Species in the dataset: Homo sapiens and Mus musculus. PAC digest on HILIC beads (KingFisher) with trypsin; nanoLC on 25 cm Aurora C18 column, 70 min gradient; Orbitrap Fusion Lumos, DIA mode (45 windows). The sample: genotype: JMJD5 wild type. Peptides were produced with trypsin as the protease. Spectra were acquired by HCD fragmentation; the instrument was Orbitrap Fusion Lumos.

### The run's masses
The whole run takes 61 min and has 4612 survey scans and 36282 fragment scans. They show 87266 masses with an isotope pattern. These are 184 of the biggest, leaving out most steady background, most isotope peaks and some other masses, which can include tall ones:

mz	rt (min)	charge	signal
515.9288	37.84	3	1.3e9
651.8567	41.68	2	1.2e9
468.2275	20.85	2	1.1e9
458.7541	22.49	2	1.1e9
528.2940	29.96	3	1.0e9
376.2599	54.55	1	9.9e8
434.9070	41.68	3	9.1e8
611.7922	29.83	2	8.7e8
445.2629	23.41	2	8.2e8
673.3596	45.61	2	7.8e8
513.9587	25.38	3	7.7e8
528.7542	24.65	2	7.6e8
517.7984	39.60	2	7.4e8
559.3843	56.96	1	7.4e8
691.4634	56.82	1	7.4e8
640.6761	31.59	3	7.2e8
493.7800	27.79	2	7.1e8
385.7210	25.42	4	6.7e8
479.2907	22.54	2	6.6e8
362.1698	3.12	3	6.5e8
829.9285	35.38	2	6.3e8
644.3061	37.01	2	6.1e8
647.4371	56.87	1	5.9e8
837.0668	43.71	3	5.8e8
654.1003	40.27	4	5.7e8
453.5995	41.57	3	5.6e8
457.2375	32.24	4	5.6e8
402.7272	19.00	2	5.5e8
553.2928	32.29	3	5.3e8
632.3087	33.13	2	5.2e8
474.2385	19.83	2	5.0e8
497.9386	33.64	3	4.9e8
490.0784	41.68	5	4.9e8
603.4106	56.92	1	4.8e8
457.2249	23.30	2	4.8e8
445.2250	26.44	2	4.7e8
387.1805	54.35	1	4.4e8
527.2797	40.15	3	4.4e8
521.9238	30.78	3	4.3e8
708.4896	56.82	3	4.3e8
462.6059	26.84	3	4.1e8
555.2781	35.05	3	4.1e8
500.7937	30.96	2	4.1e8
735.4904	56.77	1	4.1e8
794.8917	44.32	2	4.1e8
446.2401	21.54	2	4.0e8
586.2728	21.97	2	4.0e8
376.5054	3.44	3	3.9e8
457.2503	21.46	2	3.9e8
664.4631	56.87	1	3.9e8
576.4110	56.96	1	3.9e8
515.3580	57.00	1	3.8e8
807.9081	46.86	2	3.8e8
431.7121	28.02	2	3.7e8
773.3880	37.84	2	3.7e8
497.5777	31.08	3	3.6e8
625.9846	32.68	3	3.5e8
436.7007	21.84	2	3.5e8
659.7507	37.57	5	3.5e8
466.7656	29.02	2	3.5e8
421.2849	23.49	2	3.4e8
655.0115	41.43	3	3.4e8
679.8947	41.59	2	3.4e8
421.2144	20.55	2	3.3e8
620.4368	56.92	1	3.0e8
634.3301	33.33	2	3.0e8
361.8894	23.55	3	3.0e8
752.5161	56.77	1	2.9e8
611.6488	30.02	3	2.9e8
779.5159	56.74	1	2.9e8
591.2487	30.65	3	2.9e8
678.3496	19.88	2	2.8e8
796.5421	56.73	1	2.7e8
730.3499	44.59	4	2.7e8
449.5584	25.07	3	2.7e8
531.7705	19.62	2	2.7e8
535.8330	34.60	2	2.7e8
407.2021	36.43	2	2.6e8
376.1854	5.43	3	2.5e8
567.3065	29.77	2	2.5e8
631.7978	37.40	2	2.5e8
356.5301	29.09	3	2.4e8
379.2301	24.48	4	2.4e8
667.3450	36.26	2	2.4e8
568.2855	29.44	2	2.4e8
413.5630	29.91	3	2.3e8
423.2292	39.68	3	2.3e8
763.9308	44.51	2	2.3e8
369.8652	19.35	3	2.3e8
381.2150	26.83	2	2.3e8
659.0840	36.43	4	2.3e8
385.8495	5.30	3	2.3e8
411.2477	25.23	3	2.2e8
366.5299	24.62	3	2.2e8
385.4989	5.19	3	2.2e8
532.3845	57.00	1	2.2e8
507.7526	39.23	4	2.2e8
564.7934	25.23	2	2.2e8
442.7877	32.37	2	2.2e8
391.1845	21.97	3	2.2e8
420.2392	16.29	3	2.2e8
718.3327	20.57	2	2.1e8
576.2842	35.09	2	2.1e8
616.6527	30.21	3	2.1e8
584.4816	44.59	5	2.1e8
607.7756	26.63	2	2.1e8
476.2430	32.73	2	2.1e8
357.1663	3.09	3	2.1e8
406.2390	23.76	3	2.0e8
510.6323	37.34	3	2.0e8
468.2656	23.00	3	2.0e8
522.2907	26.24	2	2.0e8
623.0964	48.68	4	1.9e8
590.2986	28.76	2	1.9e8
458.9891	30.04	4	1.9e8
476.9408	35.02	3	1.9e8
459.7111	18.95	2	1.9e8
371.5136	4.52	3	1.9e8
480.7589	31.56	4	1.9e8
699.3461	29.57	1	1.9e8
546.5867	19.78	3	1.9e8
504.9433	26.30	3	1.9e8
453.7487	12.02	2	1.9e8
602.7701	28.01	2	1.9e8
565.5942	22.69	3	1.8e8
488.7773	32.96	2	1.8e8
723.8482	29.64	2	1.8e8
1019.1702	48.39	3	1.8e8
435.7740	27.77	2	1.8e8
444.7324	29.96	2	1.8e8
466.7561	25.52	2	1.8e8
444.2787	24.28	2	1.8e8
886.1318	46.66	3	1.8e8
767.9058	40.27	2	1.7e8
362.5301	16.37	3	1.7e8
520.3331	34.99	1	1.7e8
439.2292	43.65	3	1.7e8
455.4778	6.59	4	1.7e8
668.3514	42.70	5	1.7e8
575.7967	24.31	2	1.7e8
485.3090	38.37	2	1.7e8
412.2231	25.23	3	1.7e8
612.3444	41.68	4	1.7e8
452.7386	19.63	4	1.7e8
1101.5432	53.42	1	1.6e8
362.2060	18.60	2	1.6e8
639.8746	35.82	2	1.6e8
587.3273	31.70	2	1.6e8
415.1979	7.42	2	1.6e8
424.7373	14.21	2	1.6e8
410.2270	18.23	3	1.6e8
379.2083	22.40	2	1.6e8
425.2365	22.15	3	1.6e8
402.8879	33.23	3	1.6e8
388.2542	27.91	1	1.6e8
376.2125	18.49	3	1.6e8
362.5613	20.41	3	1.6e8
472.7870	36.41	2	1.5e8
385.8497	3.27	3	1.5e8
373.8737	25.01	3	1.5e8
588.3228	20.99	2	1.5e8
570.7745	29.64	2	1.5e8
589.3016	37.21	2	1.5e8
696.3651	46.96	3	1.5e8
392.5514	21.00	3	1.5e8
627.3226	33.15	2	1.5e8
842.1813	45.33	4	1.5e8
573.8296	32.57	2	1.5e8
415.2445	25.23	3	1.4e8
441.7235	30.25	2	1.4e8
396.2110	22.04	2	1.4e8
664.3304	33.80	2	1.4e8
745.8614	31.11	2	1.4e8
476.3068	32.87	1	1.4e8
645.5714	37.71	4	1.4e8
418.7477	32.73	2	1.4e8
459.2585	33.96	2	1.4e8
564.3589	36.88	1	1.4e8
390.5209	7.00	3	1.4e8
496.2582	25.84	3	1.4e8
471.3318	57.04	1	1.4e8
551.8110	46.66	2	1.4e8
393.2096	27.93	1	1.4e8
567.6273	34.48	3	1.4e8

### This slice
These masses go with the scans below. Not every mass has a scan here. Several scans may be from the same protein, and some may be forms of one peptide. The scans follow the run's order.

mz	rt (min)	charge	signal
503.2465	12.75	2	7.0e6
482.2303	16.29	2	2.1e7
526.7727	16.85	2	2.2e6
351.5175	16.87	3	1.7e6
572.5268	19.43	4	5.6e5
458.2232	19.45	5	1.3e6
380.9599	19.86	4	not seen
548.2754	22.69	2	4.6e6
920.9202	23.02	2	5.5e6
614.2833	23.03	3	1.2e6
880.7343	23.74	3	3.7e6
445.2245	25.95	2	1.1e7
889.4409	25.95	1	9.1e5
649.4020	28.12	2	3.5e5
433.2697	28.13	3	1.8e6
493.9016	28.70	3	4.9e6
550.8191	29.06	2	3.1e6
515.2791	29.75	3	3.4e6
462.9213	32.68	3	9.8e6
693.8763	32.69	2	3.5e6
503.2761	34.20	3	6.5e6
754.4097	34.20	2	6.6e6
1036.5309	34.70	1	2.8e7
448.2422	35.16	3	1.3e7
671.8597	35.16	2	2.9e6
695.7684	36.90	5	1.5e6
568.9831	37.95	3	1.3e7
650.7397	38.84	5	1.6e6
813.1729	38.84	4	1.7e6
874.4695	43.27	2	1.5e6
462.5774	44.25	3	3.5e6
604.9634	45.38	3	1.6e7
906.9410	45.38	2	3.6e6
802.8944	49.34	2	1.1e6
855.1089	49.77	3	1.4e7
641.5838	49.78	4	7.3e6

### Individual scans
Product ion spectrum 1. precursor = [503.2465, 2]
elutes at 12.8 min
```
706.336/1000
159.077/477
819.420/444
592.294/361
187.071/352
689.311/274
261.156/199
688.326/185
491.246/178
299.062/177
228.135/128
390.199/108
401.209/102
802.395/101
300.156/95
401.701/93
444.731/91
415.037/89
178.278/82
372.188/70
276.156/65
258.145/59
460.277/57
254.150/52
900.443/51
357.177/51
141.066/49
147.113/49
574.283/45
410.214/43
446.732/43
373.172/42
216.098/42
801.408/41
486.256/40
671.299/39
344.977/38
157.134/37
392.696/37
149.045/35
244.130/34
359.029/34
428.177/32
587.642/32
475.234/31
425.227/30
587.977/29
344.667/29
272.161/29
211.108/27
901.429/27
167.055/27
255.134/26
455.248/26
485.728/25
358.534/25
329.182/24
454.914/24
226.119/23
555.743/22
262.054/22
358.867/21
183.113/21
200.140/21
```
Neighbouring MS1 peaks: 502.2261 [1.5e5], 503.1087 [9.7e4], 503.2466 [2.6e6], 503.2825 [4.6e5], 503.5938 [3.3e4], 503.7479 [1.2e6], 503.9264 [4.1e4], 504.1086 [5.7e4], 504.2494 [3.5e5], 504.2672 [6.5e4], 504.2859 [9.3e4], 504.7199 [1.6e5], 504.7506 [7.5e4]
Candidates, best first:
- DALNTTENK (confidence 0.99)
Ions assigned: y_1 (147.113) | a_2 (159.077) | b_2 (187.071) | LN-CO internal (200.140) | NT internal (216.098) | LN internal (228.135) | y_2-NH3 (244.130) | y_2 (261.156) | a_3 (272.161) | b_3 (300.156) | LNT internal (329.182) | y_6-H2O^2 (344.667) | y_3-H2O (372.188) | y_3-NH3 (373.172) | y_3 (390.199) | y_7-H2O^2 (401.209) | y_7-NH3^2 (401.701) | y_7^2 (410.214) | y_4 (491.246) | y_5-H2O (574.283) | y_5 (592.294) | y_6-H2O (688.326) | y_6-NH3 (689.311) | y_6 (706.336) | y_7-H2O (801.408) | y_7-NH3 (802.395) | y_7 (819.420)

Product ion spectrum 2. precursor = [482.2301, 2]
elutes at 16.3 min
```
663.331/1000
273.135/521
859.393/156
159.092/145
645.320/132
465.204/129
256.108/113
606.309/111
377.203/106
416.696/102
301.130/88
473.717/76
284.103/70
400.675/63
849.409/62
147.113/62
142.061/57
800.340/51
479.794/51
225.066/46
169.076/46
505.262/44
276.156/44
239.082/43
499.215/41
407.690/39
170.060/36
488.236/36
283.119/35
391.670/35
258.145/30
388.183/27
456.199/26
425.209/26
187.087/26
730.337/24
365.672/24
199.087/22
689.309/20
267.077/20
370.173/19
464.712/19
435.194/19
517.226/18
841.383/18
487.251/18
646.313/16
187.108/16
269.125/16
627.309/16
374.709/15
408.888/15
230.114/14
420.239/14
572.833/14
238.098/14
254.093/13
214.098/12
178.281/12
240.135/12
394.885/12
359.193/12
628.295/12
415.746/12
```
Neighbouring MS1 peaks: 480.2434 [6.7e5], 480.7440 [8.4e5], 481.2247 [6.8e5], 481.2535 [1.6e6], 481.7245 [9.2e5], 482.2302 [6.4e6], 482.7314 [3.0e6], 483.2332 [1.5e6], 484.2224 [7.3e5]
Candidates, best first:
- NWGTQTEK (confidence 0.99)
Ions assigned: y_1 (147.113) | imm W (159.092) | TQ internal (230.114) | y_2-H2O (258.145) | a_2 (273.135) | y_2 (276.156) | b_2-H2O (283.119) | b_2-NH3 (284.103) | b_2 (301.130) | y_3-H2O (359.193) | y_3 (377.203) | GTQT internal (388.183) | y_7-NH3^2 (416.696) | y_7^2 (425.209) | parent-NH3^2 (473.717) | y_4-H2O (487.251) | y_4-NH3 (488.236) | y_4 (505.262) | y_5 (606.309) | y_6-H2O (645.320) | y_6 (663.331) | y_7 (849.409)

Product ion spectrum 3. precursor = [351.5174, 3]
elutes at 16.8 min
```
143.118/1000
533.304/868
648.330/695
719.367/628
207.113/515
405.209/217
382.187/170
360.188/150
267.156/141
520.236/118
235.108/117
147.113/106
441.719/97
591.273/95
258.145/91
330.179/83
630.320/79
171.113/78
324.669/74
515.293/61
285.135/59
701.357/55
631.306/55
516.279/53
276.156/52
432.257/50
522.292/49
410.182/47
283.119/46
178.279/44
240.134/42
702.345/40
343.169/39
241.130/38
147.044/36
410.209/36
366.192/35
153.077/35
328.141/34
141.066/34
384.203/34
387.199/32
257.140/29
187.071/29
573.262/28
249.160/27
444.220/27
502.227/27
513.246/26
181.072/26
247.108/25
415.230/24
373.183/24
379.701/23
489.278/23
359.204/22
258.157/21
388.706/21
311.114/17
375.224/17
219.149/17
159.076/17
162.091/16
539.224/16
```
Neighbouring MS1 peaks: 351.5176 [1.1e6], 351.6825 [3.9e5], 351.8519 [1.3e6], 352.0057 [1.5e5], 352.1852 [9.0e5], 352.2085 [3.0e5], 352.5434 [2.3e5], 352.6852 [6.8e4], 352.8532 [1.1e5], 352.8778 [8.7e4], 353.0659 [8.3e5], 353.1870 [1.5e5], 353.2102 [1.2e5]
Candidates, best first:
- GLYADTREK (confidence 0.99)
Ions assigned: a_2 (143.118) | y_1 (147.113) | AD-CO internal (159.076) | b_2 (171.113) | AD internal (187.071) | YA-CO internal (207.113) | YA internal (235.108) | y_2-H2O (258.145) | TR internal (258.157) | y_4^2 (267.156) | y_2 (276.156) | y_5^2 (324.669) | y_6^2 (360.188) | DTR internal (373.183) | b_4-H2O (387.199) | b_4 (405.209) | y_3-NH3 (415.230) | y_3 (432.257) | y_7^2 (441.719) | ADTR internal (444.220) | b_5-H2O (502.227) | y_4-H2O (515.293) | y_4-NH3 (516.279) | b_5 (520.236) | y_4 (533.304) | y_5-H2O (630.320) | y_5-NH3 (631.306) | y_5 (648.330) | y_6-H2O (701.357) | y_6-NH3 (702.345) | y_6 (719.367)

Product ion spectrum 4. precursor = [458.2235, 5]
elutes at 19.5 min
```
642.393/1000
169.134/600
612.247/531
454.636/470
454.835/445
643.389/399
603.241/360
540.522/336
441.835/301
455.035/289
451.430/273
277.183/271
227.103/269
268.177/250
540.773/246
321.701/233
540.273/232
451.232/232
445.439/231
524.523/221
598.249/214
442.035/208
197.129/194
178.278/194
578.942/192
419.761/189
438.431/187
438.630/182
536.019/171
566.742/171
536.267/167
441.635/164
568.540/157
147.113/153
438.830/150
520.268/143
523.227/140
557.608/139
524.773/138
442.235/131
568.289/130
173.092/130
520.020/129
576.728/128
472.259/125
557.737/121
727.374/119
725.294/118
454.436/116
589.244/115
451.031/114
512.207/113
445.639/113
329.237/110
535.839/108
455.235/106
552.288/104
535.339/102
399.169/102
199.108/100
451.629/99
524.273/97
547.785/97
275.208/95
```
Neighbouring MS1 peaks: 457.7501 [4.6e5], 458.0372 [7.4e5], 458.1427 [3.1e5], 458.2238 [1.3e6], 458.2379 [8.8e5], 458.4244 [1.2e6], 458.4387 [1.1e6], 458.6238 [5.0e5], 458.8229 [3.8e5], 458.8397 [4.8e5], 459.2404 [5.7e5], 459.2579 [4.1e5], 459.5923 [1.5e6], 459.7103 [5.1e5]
Candidates, best first:
- ATDNHVNHSSC[Carbamidomethyl]PEPVPNGVKK (confidence 0.90)
Ions assigned: y_1 (147.113) | b_2 (173.092) | y_2 (275.208) | y_6^2 (321.701) | y_8^2 (419.761) | b_10-H2O^2 (523.227) | b_11-H2O^2 (603.241) | b_11^2 (612.247) | y_6 (642.393) | b_13^2 (725.294)

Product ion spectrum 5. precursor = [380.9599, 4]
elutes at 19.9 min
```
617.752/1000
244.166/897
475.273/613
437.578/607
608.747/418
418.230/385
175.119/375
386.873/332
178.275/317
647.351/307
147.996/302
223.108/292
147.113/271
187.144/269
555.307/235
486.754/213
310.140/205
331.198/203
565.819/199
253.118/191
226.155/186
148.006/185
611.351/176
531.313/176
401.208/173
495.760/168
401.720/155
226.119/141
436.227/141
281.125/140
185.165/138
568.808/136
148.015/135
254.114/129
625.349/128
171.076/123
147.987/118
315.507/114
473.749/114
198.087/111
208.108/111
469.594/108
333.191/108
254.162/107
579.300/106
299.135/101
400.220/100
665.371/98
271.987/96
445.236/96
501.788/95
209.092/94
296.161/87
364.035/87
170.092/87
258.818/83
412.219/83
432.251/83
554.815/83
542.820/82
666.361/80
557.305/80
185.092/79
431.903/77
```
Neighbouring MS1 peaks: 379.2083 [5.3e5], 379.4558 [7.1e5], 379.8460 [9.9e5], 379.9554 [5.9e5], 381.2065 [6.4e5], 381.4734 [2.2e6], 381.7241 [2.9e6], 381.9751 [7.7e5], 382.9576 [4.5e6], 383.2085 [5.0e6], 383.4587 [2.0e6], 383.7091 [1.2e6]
Candidates, best first: no reliable match

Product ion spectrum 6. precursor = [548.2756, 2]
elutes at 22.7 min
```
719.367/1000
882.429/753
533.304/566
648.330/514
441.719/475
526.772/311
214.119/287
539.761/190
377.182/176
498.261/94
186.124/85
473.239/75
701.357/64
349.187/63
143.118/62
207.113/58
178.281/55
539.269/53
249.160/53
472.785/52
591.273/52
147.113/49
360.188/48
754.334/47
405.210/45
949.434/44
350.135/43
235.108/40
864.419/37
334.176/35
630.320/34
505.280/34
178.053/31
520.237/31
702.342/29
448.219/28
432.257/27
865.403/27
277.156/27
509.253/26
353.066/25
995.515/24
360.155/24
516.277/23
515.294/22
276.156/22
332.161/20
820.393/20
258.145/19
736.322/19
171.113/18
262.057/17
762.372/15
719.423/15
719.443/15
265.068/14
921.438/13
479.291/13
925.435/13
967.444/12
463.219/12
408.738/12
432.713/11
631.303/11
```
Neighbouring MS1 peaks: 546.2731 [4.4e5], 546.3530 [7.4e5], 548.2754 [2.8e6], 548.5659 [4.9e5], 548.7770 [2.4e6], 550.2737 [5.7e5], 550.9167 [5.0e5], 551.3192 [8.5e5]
Compared with scan 3, this peptide measures about 43.01 Da heavier. Recurring here: scan 3's y_1, y_2, y_3, y_4, y_5, y_6, y_6^2 and y_7^2. Moved by the same mass: that scan's b_2 to 214.119, b_4 to 448.219.
Candidates, best first:
- [Carbamyl]-GLYADTREK (confidence 0.85)
Ions assigned: y_1 (147.113) | a_2 (186.124) | YA-CO internal (207.113) | b_2 (214.119) | YA internal (235.108) | LY-CO internal (249.160) | y_2-H2O (258.145) | y_2 (276.156) | LY internal (277.156) | a_3 (349.187) | YAD internal (350.135) | y_6^2 (360.188) | b_3 (377.182) | y_3 (432.257) | y_7-H2O^2 (432.713) | y_7^2 (441.719) | b_4 (448.219) | LYAD internal (463.219) | y_8^2 (498.261) | y_4-H2O (515.294) | y_4-NH3 (516.277) | y_4 (533.304) | parent-H2O^2 (539.269) | parent-NH3^2 (539.761) | y_5-H2O (630.320) | y_5-NH3 (631.303) | y_5 (648.330) | y_6-H2O (701.357) | y_6-NH3 (702.342) | y_6 (719.367) | b_7 (820.393) | y_7-H2O (864.419) | y_7-NH3 (865.403) | y_7 (882.429) | a_8 (921.438) | b_8 (949.434) | y_8 (995.515)

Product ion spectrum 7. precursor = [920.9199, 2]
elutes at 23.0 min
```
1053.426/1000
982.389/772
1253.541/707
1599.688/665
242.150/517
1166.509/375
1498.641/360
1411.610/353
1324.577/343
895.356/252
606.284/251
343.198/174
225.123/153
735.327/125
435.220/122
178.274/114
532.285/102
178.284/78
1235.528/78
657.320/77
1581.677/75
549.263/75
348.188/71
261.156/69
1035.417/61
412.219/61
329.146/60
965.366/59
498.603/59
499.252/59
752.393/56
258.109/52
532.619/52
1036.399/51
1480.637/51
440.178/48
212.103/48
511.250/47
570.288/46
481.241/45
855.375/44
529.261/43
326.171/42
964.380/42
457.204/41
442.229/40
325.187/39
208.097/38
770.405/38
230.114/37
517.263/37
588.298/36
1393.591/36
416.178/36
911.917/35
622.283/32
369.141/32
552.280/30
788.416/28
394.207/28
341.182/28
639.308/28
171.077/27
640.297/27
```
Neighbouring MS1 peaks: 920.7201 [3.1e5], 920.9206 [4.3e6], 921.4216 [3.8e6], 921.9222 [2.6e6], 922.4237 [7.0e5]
Candidates, best first:
- LQTSSASLASC[Carbamidomethyl]EGNSSNK (confidence 0.99)
Ions assigned: QT-H2O internal (212.103) | b_2-NH3 (225.123) | QT internal (230.114) | b_2 (242.150) | y_2 (261.156) | b_3-H2O (325.187) | b_3-NH3 (326.171) | b_3 (343.198) | y_3 (348.188) | b_4-H2O (412.219) | y_4 (435.220) | b_5-H2O (499.252) | b_5 (517.263) | y_5 (549.263) | b_6-H2O (570.288) | b_6 (588.298) | y_6 (606.284) | b_7-H2O (657.320) | y_7 (735.327) | b_8-H2O (770.405) | b_8 (788.416) | y_17-H2O^2 (855.375) | y_8 (895.356) | parent-H2O^2 (911.917) | y_9-H2O (964.380) | y_9-NH3 (965.366) | y_9 (982.389) | y_10-H2O (1035.417) | y_10-NH3 (1036.399) | y_10 (1053.426) | y_11 (1166.509) | y_12-H2O (1235.528) | y_12 (1253.541) | y_13 (1324.577) | y_14-H2O (1393.591) | y_14 (1411.610) | y_15-H2O (1480.637) | y_15 (1498.641) | y_16-H2O (1581.677) | y_16 (1599.688)

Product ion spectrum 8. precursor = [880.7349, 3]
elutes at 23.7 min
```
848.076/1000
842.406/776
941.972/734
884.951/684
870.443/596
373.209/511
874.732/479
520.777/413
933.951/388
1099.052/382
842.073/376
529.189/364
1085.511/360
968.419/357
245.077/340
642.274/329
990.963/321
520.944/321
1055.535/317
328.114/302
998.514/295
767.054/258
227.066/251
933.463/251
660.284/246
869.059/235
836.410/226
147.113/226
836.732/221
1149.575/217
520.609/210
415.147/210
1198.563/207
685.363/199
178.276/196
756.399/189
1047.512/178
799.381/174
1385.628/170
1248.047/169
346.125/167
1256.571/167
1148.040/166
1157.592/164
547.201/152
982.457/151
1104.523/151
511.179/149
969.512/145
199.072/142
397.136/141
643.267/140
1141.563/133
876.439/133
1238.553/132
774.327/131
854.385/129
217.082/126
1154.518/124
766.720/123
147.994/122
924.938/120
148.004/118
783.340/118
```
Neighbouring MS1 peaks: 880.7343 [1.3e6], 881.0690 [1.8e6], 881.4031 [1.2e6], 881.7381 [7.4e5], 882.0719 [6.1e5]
Candidates, best first:
- EDTSNINPRQTETSVNASRS[Phospho]PEK (confidence 0.95)
Ions assigned: y_1 (147.113) | a_2 (217.082) | b_2-H2O (227.066) | b_2 (245.077) | b_3-H2O (328.114) | b_3 (346.125) | y_3 (373.209) | b_4-H2O (415.147) | b_5-H2O (529.189) | b_5 (547.201) | b_6-H2O (642.274) | b_6 (660.284) | y_6-H3PO4 (685.363) | y_7-H3PO4 (756.399) | b_7 (774.327) | y_6 (783.340) | y_21^3 (799.381) | parent-H3PO4^3 (848.076) | y_7 (854.385) | y_8-H3PO4 (870.443) | parent-H2O^3 (874.732) | y_16-H3PO4^2 (884.951) | y_16-H2O^2 (924.938) | y_17-H3PO4^2 (941.972) | y_8 (968.419) | y_9-H3PO4 (969.512) | y_17-NH3^2 (982.457) | y_17^2 (990.963) | y_18-H3PO4^2 (998.514) | y_18^2 (1047.512) | y_19-H3PO4^2 (1055.535) | b_20-H3PO4^2 (1085.511) | y_20-H3PO4^2 (1099.052) | y_19^2 (1104.523) | y_20^2 (1148.040) | y_21-H3PO4^2 (1149.575) | y_10 (1154.518) | y_11-H3PO4 (1157.592) | y_21^2 (1198.563) | b_12 (1385.628)

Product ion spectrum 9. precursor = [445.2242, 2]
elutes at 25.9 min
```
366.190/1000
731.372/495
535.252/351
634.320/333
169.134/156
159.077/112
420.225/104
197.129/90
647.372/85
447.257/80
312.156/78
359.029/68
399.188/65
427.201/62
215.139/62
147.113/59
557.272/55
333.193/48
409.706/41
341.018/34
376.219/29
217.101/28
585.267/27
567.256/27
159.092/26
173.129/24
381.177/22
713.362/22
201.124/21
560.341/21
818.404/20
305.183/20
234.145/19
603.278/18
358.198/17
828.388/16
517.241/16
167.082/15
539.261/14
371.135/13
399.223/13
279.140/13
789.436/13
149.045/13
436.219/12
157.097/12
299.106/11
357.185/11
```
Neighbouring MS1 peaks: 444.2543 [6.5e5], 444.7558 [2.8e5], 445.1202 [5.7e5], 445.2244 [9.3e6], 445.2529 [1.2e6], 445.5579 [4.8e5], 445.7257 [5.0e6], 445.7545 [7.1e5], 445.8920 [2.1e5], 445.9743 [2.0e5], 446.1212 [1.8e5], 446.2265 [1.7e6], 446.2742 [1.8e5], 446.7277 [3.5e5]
Candidates, best first:
- ASPVDSWK (confidence 0.99)
Ions assigned: y_1 (147.113) | b_2 (159.077) | imm W (159.092) | PV-CO internal (169.134) | PV internal (197.129) | PVD internal (312.156) | y_2 (333.193) | y_6-H2O^2 (357.185) | y_6^2 (366.190) | SPVD internal (399.188) | y_7^2 (409.706) | y_3 (420.225) | parent-H2O^2 (436.219) | y_4-H2O (517.241) | y_4 (535.252) | PVDSW internal (585.267) | y_5 (634.320) | y_6-H2O (713.362) | y_6 (731.372) | y_7 (818.404)
Another precursor seems to contribute: EISLAAASK/2 at m/z 445.25, with y_2 (234.145) | y_3 (305.183) | y_4 (376.219) | y_5 (447.257) | y_6 (560.341) | y_7 (647.372)

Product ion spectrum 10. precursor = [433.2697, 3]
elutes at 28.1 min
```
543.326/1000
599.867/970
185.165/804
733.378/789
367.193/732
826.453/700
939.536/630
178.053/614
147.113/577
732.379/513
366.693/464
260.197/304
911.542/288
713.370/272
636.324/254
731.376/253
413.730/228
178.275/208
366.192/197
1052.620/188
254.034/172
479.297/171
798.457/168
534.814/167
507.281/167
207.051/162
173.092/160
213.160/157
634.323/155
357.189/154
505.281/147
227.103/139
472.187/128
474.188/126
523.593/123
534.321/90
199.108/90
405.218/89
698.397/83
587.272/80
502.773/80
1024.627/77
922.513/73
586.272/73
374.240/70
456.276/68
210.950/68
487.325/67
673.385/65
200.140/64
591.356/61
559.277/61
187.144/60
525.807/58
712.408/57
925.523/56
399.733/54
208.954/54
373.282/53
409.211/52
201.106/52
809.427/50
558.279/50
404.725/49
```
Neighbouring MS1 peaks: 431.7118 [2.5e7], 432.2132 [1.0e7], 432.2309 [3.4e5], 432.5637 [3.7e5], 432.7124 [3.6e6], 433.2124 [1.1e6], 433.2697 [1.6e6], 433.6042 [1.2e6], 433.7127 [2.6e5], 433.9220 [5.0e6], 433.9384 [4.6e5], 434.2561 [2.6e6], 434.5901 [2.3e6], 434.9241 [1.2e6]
Candidates, best first:
- VLQTRNVNLIK (confidence 0.99)
Ions assigned: y_1 (147.113) | a_2 (185.165) | y_3^2 (187.144) | b_2 (213.160) | y_2 (260.197) | y_3 (373.282) | y_8^2 (479.297) | y_4 (487.325) | y_9-H2O^2 (534.321) | y_9-NH3^2 (534.814) | y_9^2 (543.326) | y_10-NH3^2 (591.356) | y_10^2 (599.867) | b_6 (712.408) | b_8 (925.523)
Another precursor seems to contribute: MPEMNIK/2 at m/z 431.71, with y_3 (374.240) | y_4 (505.281) | y_5 (634.323) | y_6 (731.376)

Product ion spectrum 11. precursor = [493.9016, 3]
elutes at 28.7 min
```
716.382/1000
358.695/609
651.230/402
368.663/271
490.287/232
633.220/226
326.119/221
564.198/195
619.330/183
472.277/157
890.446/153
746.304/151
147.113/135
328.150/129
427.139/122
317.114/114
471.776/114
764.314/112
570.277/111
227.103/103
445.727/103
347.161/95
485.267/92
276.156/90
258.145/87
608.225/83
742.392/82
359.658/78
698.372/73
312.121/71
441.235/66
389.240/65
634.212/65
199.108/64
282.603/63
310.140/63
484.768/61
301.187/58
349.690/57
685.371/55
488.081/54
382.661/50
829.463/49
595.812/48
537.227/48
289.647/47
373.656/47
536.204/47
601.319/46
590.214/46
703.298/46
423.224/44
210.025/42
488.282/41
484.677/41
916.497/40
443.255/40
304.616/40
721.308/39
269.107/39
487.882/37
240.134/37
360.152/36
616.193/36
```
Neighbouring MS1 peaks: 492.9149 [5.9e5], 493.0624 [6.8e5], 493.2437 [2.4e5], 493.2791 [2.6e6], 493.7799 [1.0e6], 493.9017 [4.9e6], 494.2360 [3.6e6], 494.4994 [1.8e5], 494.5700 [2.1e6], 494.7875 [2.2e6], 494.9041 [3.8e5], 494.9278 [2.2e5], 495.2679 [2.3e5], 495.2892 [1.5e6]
Candidates, best first:
- [Carbamyl]-DMHHSLPETLEK (confidence 0.90)
Ions assigned: y_1 (147.113) | PE-CO internal (199.108) | PE internal (227.103) | y_2-H2O (258.145) | MH internal (269.107) | y_2 (276.156) | b_4^2 (282.603) | PET-H2O internal (310.140) | b_5-H2O^2 (317.114) | b_5^2 (326.119) | PET internal (328.150) | y_6-H2O^2 (349.690) | y_6^2 (358.695) | b_6-H2O^2 (373.656) | b_6^2 (382.661) | y_3 (389.240) | b_3 (427.139) | LPET internal (441.235) | y_4-H2O (472.277) | y_4 (490.287) | a_4 (536.204) | b_9-H2O^2 (537.227) | b_4 (564.198) | PETLE internal (570.277) | y_10^2 (595.812) | y_5-H2O (601.319) | y_5 (619.330) | b_5-H2O (633.220) | b_5 (651.230) | y_6-H2O (698.372) | y_6 (716.382) | b_6-H2O (746.304) | b_6 (764.314) | y_7 (829.463) | y_8 (916.497)

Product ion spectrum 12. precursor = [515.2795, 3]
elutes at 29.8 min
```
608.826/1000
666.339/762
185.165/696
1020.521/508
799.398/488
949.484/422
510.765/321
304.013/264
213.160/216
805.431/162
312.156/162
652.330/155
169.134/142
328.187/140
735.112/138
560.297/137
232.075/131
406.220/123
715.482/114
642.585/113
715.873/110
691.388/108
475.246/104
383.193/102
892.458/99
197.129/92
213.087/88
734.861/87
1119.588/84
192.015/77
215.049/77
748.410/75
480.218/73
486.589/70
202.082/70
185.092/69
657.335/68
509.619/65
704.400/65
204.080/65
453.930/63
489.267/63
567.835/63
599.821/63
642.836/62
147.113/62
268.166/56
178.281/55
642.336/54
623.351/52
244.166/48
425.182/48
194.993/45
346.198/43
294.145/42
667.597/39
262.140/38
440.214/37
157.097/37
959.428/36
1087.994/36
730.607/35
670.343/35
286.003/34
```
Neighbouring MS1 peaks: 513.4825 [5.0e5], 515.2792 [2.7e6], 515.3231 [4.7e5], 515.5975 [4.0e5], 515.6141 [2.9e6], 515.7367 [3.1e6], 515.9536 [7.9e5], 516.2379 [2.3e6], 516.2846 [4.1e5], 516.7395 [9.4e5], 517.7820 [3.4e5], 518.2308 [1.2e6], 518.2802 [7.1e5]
Candidates, best first:
- LVDPVAGSGGPGSRFK (confidence 0.99)
Ions assigned: y_1 (147.113) | PV-CO internal (169.134) | DP-CO internal (185.092) | a_2 (185.165) | PV internal (197.129) | GSG internal (202.082) | DP internal (213.087) | b_2 (213.160) | PVA internal (268.166) | VDP internal (312.156) | b_3 (328.187) | y_6^2 (346.198) | DPVA internal (383.193) | y_13^3 (406.220) | y_10^2 (475.246) | y_11^2 (510.765) | y_12^2 (560.297) | y_13-H2O^2 (599.821) | y_13^2 (608.826) | y_14-H2O^2 (657.335) | y_14^2 (666.339) | y_6 (691.388) | y_15^2 (715.873) | y_7 (748.410) | y_8 (805.431) | y_9 (892.458) | y_10 (949.484) | y_11 (1020.521) | y_12 (1119.588)
Another precursor seems to contribute: AC[Carbamidomethyl]FYNLDK/2 at m/z 515.74, with b_2 (232.075) | y_2 (262.140) | y_4 (489.267) | y_5 (652.330) | y_6 (799.398) | y_7 (959.428)

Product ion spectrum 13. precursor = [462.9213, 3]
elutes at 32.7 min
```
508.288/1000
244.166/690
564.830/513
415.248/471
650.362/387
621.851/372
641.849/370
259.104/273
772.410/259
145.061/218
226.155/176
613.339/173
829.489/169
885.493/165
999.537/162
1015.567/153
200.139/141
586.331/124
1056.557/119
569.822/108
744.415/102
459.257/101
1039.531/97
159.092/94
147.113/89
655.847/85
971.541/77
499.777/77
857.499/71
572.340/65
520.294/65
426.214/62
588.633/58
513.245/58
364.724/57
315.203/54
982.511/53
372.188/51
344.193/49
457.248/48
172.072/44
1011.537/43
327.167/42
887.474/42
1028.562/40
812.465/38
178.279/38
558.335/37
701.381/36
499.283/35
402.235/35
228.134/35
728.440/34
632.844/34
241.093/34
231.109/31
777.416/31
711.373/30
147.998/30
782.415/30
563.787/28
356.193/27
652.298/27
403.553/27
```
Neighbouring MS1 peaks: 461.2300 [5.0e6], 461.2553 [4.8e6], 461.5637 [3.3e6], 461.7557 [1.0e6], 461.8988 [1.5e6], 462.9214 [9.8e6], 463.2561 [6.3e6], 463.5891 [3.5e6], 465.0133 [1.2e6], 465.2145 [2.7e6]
Candidates, best first:
- SGNLWTRLGSAPK (confidence 0.99)
Ions assigned: b_2 (145.061) | y_1 (147.113) | imm W (159.092) | GN internal (172.072) | NL-CO internal (200.139) | y_2-H2O (226.155) | NL internal (228.134) | a_3 (231.109) | b_3-H2O (241.093) | y_2 (244.166) | b_3 (259.104) | y_3 (315.203) | a_4 (344.193) | y_7^2 (364.724) | b_4 (372.188) | y_4 (402.235) | y_8^2 (415.248) | parent-NH3^3 (457.248) | y_5 (459.257) | y_9-H2O^2 (499.283) | y_9-NH3^2 (499.777) | y_9^2 (508.288) | b_11-NH3^2 (563.787) | y_10^2 (564.830) | y_6 (572.340) | y_11-NH3^2 (613.339) | y_11^2 (621.851) | y_12-NH3^2 (641.849) | y_12^2 (650.362) | y_7 (728.440) | y_8-NH3 (812.465) | y_8 (829.489) | y_9 (1015.567)

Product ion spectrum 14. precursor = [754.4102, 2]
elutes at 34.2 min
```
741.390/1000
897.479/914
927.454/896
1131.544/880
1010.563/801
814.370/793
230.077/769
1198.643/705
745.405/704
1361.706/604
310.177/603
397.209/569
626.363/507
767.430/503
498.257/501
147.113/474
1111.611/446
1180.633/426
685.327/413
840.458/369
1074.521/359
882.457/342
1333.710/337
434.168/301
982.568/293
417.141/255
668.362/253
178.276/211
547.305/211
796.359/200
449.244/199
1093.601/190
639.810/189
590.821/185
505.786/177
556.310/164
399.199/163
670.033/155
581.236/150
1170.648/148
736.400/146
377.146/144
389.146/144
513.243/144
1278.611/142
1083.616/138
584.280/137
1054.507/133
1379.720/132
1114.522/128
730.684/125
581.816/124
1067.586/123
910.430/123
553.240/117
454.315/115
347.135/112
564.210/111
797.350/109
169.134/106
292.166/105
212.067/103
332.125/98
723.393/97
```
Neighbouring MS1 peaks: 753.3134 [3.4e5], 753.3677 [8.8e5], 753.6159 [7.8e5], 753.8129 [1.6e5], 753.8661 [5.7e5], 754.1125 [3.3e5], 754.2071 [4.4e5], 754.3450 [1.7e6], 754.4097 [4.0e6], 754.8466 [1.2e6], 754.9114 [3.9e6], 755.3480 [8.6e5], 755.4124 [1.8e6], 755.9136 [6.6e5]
Candidates, best first:
- RALIGDDVGLTSYK (confidence 0.99)
Ions assigned: y_1 (147.113) | y_2-H2O (292.166) | y_2 (310.177) | y_3 (397.209) | b_9^2 (449.244) | b_4 (454.315) | y_4 (498.257) | b_10^2 (505.786) | b_11-H2O^2 (547.305) | b_11^2 (556.310) | b_12-H2O^2 (590.821) | b_6 (626.363) | y_6 (668.362) | b_7 (741.390) | parent-H2O^2 (745.405) | y_7 (767.430) | b_8 (840.458) | y_8 (882.457) | b_9 (897.479) | a_10 (982.568) | b_10 (1010.563) | y_10 (1054.507) | a_11 (1083.616) | b_11-H2O (1093.601) | b_11 (1111.611) | a_12 (1170.648) | b_12-H2O (1180.633) | b_12 (1198.643) | y_13-H2O (1333.710) | b_13 (1361.706)

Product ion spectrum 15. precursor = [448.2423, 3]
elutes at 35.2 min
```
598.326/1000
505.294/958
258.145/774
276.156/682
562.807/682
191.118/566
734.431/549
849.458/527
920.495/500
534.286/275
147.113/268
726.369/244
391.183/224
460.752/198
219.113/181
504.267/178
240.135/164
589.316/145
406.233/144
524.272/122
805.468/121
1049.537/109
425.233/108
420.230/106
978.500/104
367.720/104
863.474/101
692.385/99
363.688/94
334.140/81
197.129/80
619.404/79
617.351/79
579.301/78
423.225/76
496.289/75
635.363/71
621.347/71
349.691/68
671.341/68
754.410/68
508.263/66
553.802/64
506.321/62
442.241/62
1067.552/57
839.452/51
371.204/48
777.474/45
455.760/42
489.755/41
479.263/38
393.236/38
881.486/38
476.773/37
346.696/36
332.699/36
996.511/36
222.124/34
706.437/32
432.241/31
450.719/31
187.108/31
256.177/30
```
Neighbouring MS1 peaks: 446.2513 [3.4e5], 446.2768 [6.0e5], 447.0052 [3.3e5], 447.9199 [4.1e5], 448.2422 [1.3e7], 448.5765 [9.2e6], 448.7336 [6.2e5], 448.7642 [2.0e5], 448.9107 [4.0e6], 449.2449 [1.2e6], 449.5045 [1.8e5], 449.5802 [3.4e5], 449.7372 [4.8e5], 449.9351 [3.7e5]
Candidates, best first:
- FADVRHLLDEK (confidence 0.99)
Ions assigned: y_1 (147.113) | a_2 (191.118) | b_2 (219.113) | VR internal (256.177) | y_2-H2O (258.145) | y_2 (276.156) | b_3 (334.140) | b_6^2 (363.688) | DVR internal (371.204) | y_3 (391.183) | VRH internal (393.236) | b_7^2 (420.230) | parent-H2O^3 (442.241) | y_7^2 (455.760) | b_8^2 (476.773) | HLLD internal (479.263) | y_8-H2O^2 (496.289) | y_4 (504.267) | y_8^2 (505.294) | VRHL internal (506.321) | DVRH internal (508.263) | b_9^2 (534.286) | y_9-H2O^2 (553.802) | y_9^2 (562.807) | b_5 (589.316) | y_10^2 (598.326) | y_5 (617.351) | b_6 (726.369) | y_6 (754.410) | b_7 (839.452)

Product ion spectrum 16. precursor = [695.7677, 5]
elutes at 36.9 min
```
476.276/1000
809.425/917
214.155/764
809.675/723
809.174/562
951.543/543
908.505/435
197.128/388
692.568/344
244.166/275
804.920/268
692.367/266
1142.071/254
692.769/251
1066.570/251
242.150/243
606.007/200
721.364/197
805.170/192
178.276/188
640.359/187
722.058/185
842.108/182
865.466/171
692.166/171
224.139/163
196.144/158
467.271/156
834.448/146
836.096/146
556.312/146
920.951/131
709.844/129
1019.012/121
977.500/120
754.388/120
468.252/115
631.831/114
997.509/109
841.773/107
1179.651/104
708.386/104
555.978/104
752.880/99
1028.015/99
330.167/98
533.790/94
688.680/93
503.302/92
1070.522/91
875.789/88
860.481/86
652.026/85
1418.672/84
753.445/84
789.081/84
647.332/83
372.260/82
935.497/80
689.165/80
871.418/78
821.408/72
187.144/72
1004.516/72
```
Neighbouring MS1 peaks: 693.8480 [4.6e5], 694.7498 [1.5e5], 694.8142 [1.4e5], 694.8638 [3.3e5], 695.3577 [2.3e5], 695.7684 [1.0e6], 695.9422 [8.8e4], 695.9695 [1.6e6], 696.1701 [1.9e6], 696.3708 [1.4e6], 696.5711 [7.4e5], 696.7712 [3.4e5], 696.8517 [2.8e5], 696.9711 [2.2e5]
Candidates, best first:
- QLPERNLTSASNPNHPPEVLTLDPTLHMKPK (confidence 0.90)
Ions assigned: a_2 (214.155) | b_2-H2O (224.139) | b_2 (242.150) | y_2 (244.166) | TLD internal (330.167) | y_3 (372.260) | y_8-H2O^2 (467.271) | y_8^2 (476.276) | y_4 (503.302) | y_9^2 (533.790) | y_16^3 (606.007) | y_5 (640.359) | b_12-H2O^2 (647.332) | parent-H2O^5 (692.166) | parent-NH3^5 (692.367) | parent-NH3^5+i (692.568) | parent-NH3^5+2i (692.769) | PTLHMK internal (708.386) | b_6-NH3 (721.364) | y_19^3 (722.058) | b_14-H2O^2 (752.880) | y_6 (753.445) | y_21^3 (789.081) | b_15-H2O^2 (821.408) | b_7-NH3 (834.448) | y_23^3 (841.773) | y_23^3+i (842.108) | y_16^2 (908.505) | b_8-NH3 (935.497) | y_8 (951.543) | y_9 (1066.570) | y_10 (1179.651)

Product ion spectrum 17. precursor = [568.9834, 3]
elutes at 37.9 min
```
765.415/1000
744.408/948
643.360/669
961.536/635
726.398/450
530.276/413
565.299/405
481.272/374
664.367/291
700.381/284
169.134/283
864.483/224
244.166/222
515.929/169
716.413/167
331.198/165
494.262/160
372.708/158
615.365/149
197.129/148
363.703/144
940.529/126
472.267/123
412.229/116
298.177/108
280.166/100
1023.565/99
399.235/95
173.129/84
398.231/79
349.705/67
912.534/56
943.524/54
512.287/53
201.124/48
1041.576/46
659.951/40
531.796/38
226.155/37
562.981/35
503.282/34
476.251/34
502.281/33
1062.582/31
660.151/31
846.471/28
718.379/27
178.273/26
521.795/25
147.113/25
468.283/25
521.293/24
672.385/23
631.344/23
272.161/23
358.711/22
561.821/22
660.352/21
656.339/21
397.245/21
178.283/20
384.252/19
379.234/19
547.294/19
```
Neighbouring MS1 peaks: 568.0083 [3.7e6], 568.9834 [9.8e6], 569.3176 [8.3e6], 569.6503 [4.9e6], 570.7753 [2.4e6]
Candidates, best first:
- REIMLTPVTVAYSPK (confidence 0.99)
Ions assigned: y_1 (147.113) | PV-CO internal (169.134) | VT-CO internal (173.129) | PV internal (197.129) | VT internal (201.124) | y_2-H2O (226.155) | y_2 (244.166) | TVA internal (272.161) | TPV-H2O internal (280.166) | TPV internal (298.177) | y_3 (331.198) | b_6-H2O^2 (363.703) | b_6^2 (372.708) | PVTV internal (397.245) | b_3 (399.235) | b_7-H2O^2 (412.229) | PVTVA internal (468.283) | y_9-H2O^2 (472.267) | y_4-H2O (476.251) | y_9^2 (481.272) | y_4 (494.262) | a_4 (502.281) | b_9-H2O^2 (512.287) | b_9^2 (521.293) | b_9^2+i (521.795) | b_4 (530.276) | y_10^2 (531.796) | y_5-H2O (547.294) | b_10-H2O^2 (561.821) | parent-H2O^3 (562.981) | y_5 (565.299) | a_5 (615.365) | PVTVAY internal (631.344) | b_5 (643.360) | y_6 (664.367) | a_6 (716.413) | b_6-H2O (726.398) | b_6 (744.408) | y_7 (765.415) | y_8-H2O (846.471) | y_8 (864.483) | a_8 (912.534) | b_8 (940.529) | y_9-H2O (943.524) | y_9 (961.536) | b_9-H2O (1023.565) | b_9 (1041.576) | y_10 (1062.582)

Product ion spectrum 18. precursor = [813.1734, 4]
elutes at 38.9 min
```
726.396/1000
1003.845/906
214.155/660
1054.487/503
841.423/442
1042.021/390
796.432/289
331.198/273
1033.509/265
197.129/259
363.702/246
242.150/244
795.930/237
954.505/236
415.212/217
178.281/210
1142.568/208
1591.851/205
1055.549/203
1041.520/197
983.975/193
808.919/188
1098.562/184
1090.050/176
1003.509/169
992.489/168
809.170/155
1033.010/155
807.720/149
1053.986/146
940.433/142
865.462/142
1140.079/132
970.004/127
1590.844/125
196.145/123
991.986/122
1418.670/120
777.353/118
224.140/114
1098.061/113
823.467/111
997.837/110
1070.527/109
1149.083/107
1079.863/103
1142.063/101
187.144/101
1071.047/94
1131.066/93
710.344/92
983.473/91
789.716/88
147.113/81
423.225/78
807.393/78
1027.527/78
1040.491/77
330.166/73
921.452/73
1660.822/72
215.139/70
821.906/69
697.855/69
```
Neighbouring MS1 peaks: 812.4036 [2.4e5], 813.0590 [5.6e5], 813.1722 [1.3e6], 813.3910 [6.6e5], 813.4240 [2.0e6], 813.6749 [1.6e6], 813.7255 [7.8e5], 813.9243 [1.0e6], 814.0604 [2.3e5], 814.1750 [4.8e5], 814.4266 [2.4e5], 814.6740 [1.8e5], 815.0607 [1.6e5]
Compared with scan 16, this peptide measures about 225.14 Da lighter. The peaks in common include scan 16's b_2. Shifted by that mass, divided by the ion's charge: that scan's y_5 to 415.212 (y_3 here), y_8 to 726.396 (y_6 here), y_8^2 to 363.702 (y_6^2 here), y_9 to 841.423 (y_7 here), y_10 to 954.505 (y_8 here).
Candidates, best first:
- QLPERNLTSASNPNHPPEVLTLDPTLHMK (confidence 0.90)
Ions assigned: y_1 (147.113) | LT-CO internal (187.144) | LT-H2O internal (197.129) | a_2 (214.155) | LT internal (215.139) | b_2-H2O (224.140) | b_2 (242.150) | TLD internal (330.166) | y_6^2 (363.702) | y_3 (415.212) | PPEV internal (423.225) | y_6 (726.396) | y_14^2 (795.930) | y_14^2+i (796.432) | parent-NH3^4 (808.919) | parent-NH3^4+i (809.170) | b_15-NH3^2 (821.906) | y_7 (841.423) | y_8 (954.505) | y_17^2 (970.004) | b_18-NH3^2 (983.473) | b_18-NH3^2+i (983.975) | b_18^2 (991.986) | b_18^2+i (992.489) | y_27^3 (1003.509) | b_19-NH3^2 (1033.010) | b_19-NH3^2+i (1033.509) | b_19^2 (1041.520) | b_19^2+i (1042.021) | y_9 (1055.549) | b_20^2 (1098.061) | b_20^2+i (1098.562) | b_21-NH3^2 (1140.079) | y_14 (1590.844) | y_14+i (1591.851)

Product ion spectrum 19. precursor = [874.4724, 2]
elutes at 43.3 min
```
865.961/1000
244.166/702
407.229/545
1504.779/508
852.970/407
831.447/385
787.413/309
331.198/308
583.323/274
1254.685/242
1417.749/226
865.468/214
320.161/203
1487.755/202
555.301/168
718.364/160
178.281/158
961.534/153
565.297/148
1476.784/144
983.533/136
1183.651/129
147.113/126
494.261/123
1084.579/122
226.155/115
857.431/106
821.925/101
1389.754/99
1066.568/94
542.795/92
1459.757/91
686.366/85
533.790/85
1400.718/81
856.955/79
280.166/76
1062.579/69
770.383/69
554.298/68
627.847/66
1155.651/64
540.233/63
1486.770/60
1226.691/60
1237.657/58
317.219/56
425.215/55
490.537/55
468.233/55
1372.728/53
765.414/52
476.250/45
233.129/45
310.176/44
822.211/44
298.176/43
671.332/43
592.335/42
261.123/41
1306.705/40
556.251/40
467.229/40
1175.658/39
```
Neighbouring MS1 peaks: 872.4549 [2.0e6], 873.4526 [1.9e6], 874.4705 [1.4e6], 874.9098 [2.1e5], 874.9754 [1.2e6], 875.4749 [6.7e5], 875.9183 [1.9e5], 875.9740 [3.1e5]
Against scan 17, this peptide measures about 43.00 Da heavier. Shared peaks include scan 17's y_1, y_2, y_3, y_4, y_5, y_7, y_9 and y_10. Moved by the same mass, divided by the ion's charge: scan 17's b_5 to 686.366, b_6 to 787.413, b_8 to 983.533, b_9 to 1084.579, b_9^2 to 542.795.
Candidates, best first:
- [Carbamyl]-REIMLTPVTVAYSPK (confidence 0.55)
Ions assigned: y_1 (147.113) | y_2-H2O (226.155) | y_2 (244.166) | TPV-H2O internal (280.166) | TPV internal (298.176) | y_3 (331.198) | b_3-NH3 (425.215) | y_4-H2O (476.250) | y_4 (494.261) | b_9-H2O^2 (533.790) | b_9^2 (542.795) | b_4-NH3 (556.251) | y_5 (565.297) | b_10-H2O^2 (583.323) | b_11^2 (627.847) | b_5 (686.366) | y_7 (765.414) | b_6-NH3 (770.383) | b_6 (787.413) | parent-H2O^2 (865.468) | parent-NH3^2 (865.961) | y_9 (961.534) | b_8 (983.533) | y_10 (1062.579) | b_9-H2O (1066.568) | b_9 (1084.579) | a_10 (1155.651) | y_11 (1175.658) | b_10 (1183.651) | a_11 (1226.691) | b_11-NH3 (1237.657) | b_11 (1254.685) | y_12 (1306.705) | a_12 (1389.754) | b_12-NH3 (1400.718) | b_12 (1417.749) | a_13 (1476.784) | b_13-H2O (1486.770) | b_13-NH3 (1487.755) | b_13 (1504.779)

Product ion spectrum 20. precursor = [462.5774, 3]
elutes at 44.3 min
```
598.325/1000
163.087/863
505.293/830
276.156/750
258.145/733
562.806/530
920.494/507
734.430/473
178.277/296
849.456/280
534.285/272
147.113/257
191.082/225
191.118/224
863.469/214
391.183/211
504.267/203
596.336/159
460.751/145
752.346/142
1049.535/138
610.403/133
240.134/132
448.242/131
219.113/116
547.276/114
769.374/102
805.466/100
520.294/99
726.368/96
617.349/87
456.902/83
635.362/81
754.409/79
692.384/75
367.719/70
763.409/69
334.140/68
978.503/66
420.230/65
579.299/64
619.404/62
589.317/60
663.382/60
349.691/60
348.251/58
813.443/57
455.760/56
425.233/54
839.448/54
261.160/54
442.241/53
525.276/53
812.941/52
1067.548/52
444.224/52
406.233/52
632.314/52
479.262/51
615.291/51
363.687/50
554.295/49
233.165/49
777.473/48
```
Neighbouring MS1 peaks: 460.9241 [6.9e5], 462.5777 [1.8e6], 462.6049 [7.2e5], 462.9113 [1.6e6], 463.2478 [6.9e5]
Compared with scan 15, the neutral mass is about 43.01 Da heavier. Recurring here: scan 15's y_3, y_4, y_5, y_6, y_7^2, y_8^2, y_9^2 and y_10^2. Shifted by that mass: scan 15's b_5 to 632.314, b_6 to 769.374.
Candidates, best first:
- [Carbamyl]-FADVRHLLDEK (confidence 0.90)
Ions assigned: y_1 (147.113) | a_1 (163.087) | b_1 (191.082) | y_2-H2O (258.145) | y_2 (276.156) | y_3 (391.183) | ADVR internal (442.241) | y_7^2 (455.760) | parent-NH3^3 (456.902) | HLLD internal (479.262) | y_4 (504.267) | y_8^2 (505.293) | b_9-NH3^2 (547.276) | y_9-NH3^2 (554.295) | y_9^2 (562.806) | y_10-H2O^2 (589.317) | y_10^2 (598.325) | b_5-NH3 (615.291) | y_5 (617.349) | b_5 (632.314) | b_6-NH3 (752.346) | y_6 (754.409) | b_6 (769.374)

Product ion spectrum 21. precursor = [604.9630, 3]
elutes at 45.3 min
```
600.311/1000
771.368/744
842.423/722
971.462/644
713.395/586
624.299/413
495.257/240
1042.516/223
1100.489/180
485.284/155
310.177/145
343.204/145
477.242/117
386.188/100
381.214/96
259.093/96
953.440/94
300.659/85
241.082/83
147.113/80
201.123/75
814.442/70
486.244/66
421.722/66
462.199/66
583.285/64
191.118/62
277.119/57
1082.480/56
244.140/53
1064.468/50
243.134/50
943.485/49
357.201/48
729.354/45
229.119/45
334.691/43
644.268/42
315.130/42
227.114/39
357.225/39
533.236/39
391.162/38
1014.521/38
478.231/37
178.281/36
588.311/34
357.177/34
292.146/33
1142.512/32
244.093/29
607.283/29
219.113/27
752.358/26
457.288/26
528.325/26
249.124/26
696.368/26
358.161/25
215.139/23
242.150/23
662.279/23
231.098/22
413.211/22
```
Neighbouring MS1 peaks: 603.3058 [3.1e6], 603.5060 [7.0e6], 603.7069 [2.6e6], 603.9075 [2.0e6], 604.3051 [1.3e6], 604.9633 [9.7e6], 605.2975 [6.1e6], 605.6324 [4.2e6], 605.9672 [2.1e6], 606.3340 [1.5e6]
Candidates, best first:
- SRLQDLEEAFENAYK (confidence 0.99)
Ions assigned: y_1 (147.113) | AF-CO internal (191.118) | DL-CO internal (201.123) | LE-CO internal (215.139) | AF internal (219.113) | b_2-NH3 (227.114) | DL internal (229.119) | EE-CO internal (231.098) | EE-H2O internal (241.082) | LQ internal (242.150) | LE internal (243.134) | QD internal (244.093) | b_2 (244.140) | FE-CO internal (249.124) | EE internal (259.093) | FE internal (277.119) | b_5-NH3^2 (292.146) | b_5^2 (300.659) | y_2 (310.177) | ENA internal (315.130) | LQD internal (357.177) | b_6^2 (357.201) | b_3 (357.225) | DLE internal (358.161) | y_3 (381.214) | y_6^2 (386.188) | FEN internal (391.162) | b_7-NH3^2 (413.211) | b_7^2 (421.722) | a_4 (457.288) | AFEN internal (462.199) | b_8-H2O^2 (477.242) | y_4-NH3 (478.231) | b_4 (485.284) | b_8^2 (486.244) | y_4 (495.257) | b_5-NH3 (583.285) | b_5 (600.311) | y_5 (624.299) | b_6-NH3 (696.368) | b_6 (713.395) | b_13^2 (752.358) | y_6 (771.368) | y_8-H2O (953.440) | a_9 (1014.521) | b_9 (1042.516) | y_9-H2O (1082.480) | y_9 (1100.489)

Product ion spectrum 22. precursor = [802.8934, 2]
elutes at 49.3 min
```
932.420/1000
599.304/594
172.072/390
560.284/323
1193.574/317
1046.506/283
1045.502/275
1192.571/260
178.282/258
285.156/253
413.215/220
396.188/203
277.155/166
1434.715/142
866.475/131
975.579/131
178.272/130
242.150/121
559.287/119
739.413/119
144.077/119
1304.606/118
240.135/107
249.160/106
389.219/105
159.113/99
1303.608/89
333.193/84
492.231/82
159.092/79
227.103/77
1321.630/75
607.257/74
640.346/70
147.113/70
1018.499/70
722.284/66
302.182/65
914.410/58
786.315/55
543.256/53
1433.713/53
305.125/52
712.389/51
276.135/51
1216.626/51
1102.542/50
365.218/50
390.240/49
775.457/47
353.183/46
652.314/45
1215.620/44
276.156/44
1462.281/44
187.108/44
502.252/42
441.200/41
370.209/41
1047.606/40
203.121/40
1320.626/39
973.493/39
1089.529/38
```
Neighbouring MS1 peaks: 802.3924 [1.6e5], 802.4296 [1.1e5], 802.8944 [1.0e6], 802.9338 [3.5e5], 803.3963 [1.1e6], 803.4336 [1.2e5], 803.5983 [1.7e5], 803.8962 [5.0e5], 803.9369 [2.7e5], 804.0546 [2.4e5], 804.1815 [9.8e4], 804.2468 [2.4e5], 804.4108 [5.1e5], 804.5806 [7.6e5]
Candidates, best first:
- [Carbamyl]-QLQFLPLDDSEEK (confidence 0.90)
Ions assigned: a_1 (144.077) | y_1 (147.113) | b_1 (172.072) | LQ internal (242.150) | QF internal (276.135) | y_2 (276.156) | b_2 (285.156) | LQF internal (389.219) | b_3-NH3 (396.188) | b_3 (413.215) | PLDD internal (441.200) | y_4 (492.231) | b_4-NH3 (543.256) | b_4 (560.284) | y_5 (607.257) | y_6 (722.284) | b_7-NH3 (866.475) | y_8-H2O (914.410) | y_8 (932.420) | y_9 (1045.502) | y_9+i (1046.506) | y_10 (1192.571) | y_10+i (1193.574) | y_11-NH3 (1303.608) | y_11-NH3+i (1304.606) | y_11 (1320.626) | y_12 (1433.713)

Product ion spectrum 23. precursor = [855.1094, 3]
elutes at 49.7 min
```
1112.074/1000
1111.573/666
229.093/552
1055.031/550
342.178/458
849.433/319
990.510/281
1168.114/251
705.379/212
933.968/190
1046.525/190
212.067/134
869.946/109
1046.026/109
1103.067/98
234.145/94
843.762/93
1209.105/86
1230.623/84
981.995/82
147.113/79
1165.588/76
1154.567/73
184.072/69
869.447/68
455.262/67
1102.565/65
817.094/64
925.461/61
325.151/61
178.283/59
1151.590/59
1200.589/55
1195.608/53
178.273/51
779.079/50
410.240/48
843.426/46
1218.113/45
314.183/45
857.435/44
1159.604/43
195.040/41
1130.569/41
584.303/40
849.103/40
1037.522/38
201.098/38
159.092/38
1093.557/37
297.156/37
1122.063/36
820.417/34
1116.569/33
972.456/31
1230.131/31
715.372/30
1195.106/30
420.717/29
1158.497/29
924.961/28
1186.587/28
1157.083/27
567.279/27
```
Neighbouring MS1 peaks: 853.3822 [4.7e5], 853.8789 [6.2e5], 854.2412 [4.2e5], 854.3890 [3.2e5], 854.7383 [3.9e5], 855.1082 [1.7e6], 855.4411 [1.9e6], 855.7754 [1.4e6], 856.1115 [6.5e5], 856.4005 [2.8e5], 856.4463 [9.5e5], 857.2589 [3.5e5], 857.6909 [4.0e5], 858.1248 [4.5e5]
Candidates, best first:
- NNLLEIEVNDLRERFSAASSASK (confidence 0.90)
Ions assigned: y_1 (147.113) | a_2 (201.098) | b_2-NH3 (212.067) | b_2 (229.093) | y_2 (234.145) | a_3 (314.183) | b_3-NH3 (325.151) | b_3 (342.178) | b_4 (455.262) | b_5-NH3 (567.279) | b_5 (584.303) | y_13^2 (705.379) | y_21^3 (779.079) | y_22^3 (817.094) | parent-H2O^3 (849.103) | parent-NH3^3 (849.433) | y_16^2 (869.447) | y_16^2+i (869.946) | y_17-H2O^2 (924.961) | y_17-NH3^2 (925.461) | y_17^2 (933.968) | y_18-NH3^2 (981.995) | y_18^2 (990.510) | y_19-H2O^2 (1046.026) | y_19-NH3^2 (1046.525) | y_19^2 (1055.031) | y_20-H2O^2 (1102.565) | y_20-NH3^2 (1103.067) | y_20^2 (1111.573) | y_20^2+i (1112.074) | b_10 (1154.567) | b_21-NH3^2 (1157.083) | y_21-NH3^2 (1159.604) | b_21^2 (1165.588) | y_21^2 (1168.114) | b_22-NH3^2 (1200.589) | b_22^2 (1209.105)

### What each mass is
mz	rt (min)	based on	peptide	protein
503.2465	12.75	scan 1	DALNTTENK	MPHOSPH9
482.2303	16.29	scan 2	NWGTQTEK	MPHOSPH9
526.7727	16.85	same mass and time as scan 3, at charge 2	GLYADTREK	NCBP3
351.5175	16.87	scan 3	GLYADTREK	NCBP3
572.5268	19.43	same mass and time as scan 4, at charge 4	ATDNHVNHSSC[Carbamidomethyl]PEPVPNGVKK	MPHOSPH9
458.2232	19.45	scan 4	ATDNHVNHSSC[Carbamidomethyl]PEPVPNGVKK	MPHOSPH9
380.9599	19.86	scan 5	unknown	-
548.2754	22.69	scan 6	[Carbamyl]-GLYADTREK	NCBP3
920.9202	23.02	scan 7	LQTSSASLASC[Carbamidomethyl]EGNSSNK	MPHOSPH9
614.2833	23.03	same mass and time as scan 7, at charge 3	LQTSSASLASC[Carbamidomethyl]EGNSSNK	MPHOSPH9
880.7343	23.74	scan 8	EDTSNINPRQTETSVNASRS[Phospho]PEK	MPHOSPH9
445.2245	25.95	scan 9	ASPVDSWK	MPHOSPH9
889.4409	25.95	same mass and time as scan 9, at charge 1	ASPVDSWK	MPHOSPH9
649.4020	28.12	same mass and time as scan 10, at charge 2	VLQTRNVNLIK	WDR43
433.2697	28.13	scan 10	VLQTRNVNLIK	WDR43
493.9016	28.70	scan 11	[Carbamyl]-DMHHSLPETLEK	MPHOSPH9
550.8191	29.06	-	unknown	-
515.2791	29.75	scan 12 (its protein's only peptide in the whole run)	LVDPVAGSGGPGSRFK	CD2BP2 (rests on one peptide)
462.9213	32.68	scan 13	SGNLWTRLGSAPK	NCBP3
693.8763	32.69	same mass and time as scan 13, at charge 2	SGNLWTRLGSAPK	NCBP3
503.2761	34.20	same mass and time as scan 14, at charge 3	RALIGDDVGLTSYK	NCBP3
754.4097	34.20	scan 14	RALIGDDVGLTSYK	NCBP3
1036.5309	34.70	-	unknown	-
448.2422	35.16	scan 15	FADVRHLLDEK	NCBP3
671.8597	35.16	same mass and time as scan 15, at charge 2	FADVRHLLDEK	NCBP3
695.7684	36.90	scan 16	QLPERNLTSASNPNHPPEVLTLDPTLHMKPK	MPHOSPH9
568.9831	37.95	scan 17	REIMLTPVTVAYSPK	MPHOSPH9
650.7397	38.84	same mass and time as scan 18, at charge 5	QLPERNLTSASNPNHPPEVLTLDPTLHMK	MPHOSPH9
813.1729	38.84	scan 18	QLPERNLTSASNPNHPPEVLTLDPTLHMK	MPHOSPH9
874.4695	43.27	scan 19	[Carbamyl]-REIMLTPVTVAYSPK (uncertain)	MPHOSPH9, if the peptide is right
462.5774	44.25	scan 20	[Carbamyl]-FADVRHLLDEK	NCBP3
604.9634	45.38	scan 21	SRLQDLEEAFENAYK	MPHOSPH9
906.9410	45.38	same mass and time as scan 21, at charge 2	SRLQDLEEAFENAYK	MPHOSPH9
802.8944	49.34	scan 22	[Carbamyl]-QLQFLPLDDSEEK	MPHOSPH9
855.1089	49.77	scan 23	NNLLEIEVNDLRERFSAASSASK	MPHOSPH9
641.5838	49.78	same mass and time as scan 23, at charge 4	NNLLEIEVNDLRERFSAASSASK	MPHOSPH9

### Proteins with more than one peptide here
- Scans 1, 2, 4, 7, 8, 9, 11, 16, 17, 18, 21, 22 and 23: 13 peptides of M-phase phosphoprotein 9 (MPHOSPH9, Q99550). These scans cover residues 128-145, 373-384, 423-453, 515-522, 668-690, 715-729, 764-772, 910-940, 972-986, 1034-1046 and 1052-1072 of its 1183 residues. Scan 19 may belong here too.
- Scans 3, 6, 13, 14, 15 and 20: 4 peptides of Nuclear cap-binding protein subunit 3 (NCBP3, Q53F19). These scans cover residues 316-329, 463-473, 532-540 and 542-554 of its 620 residues.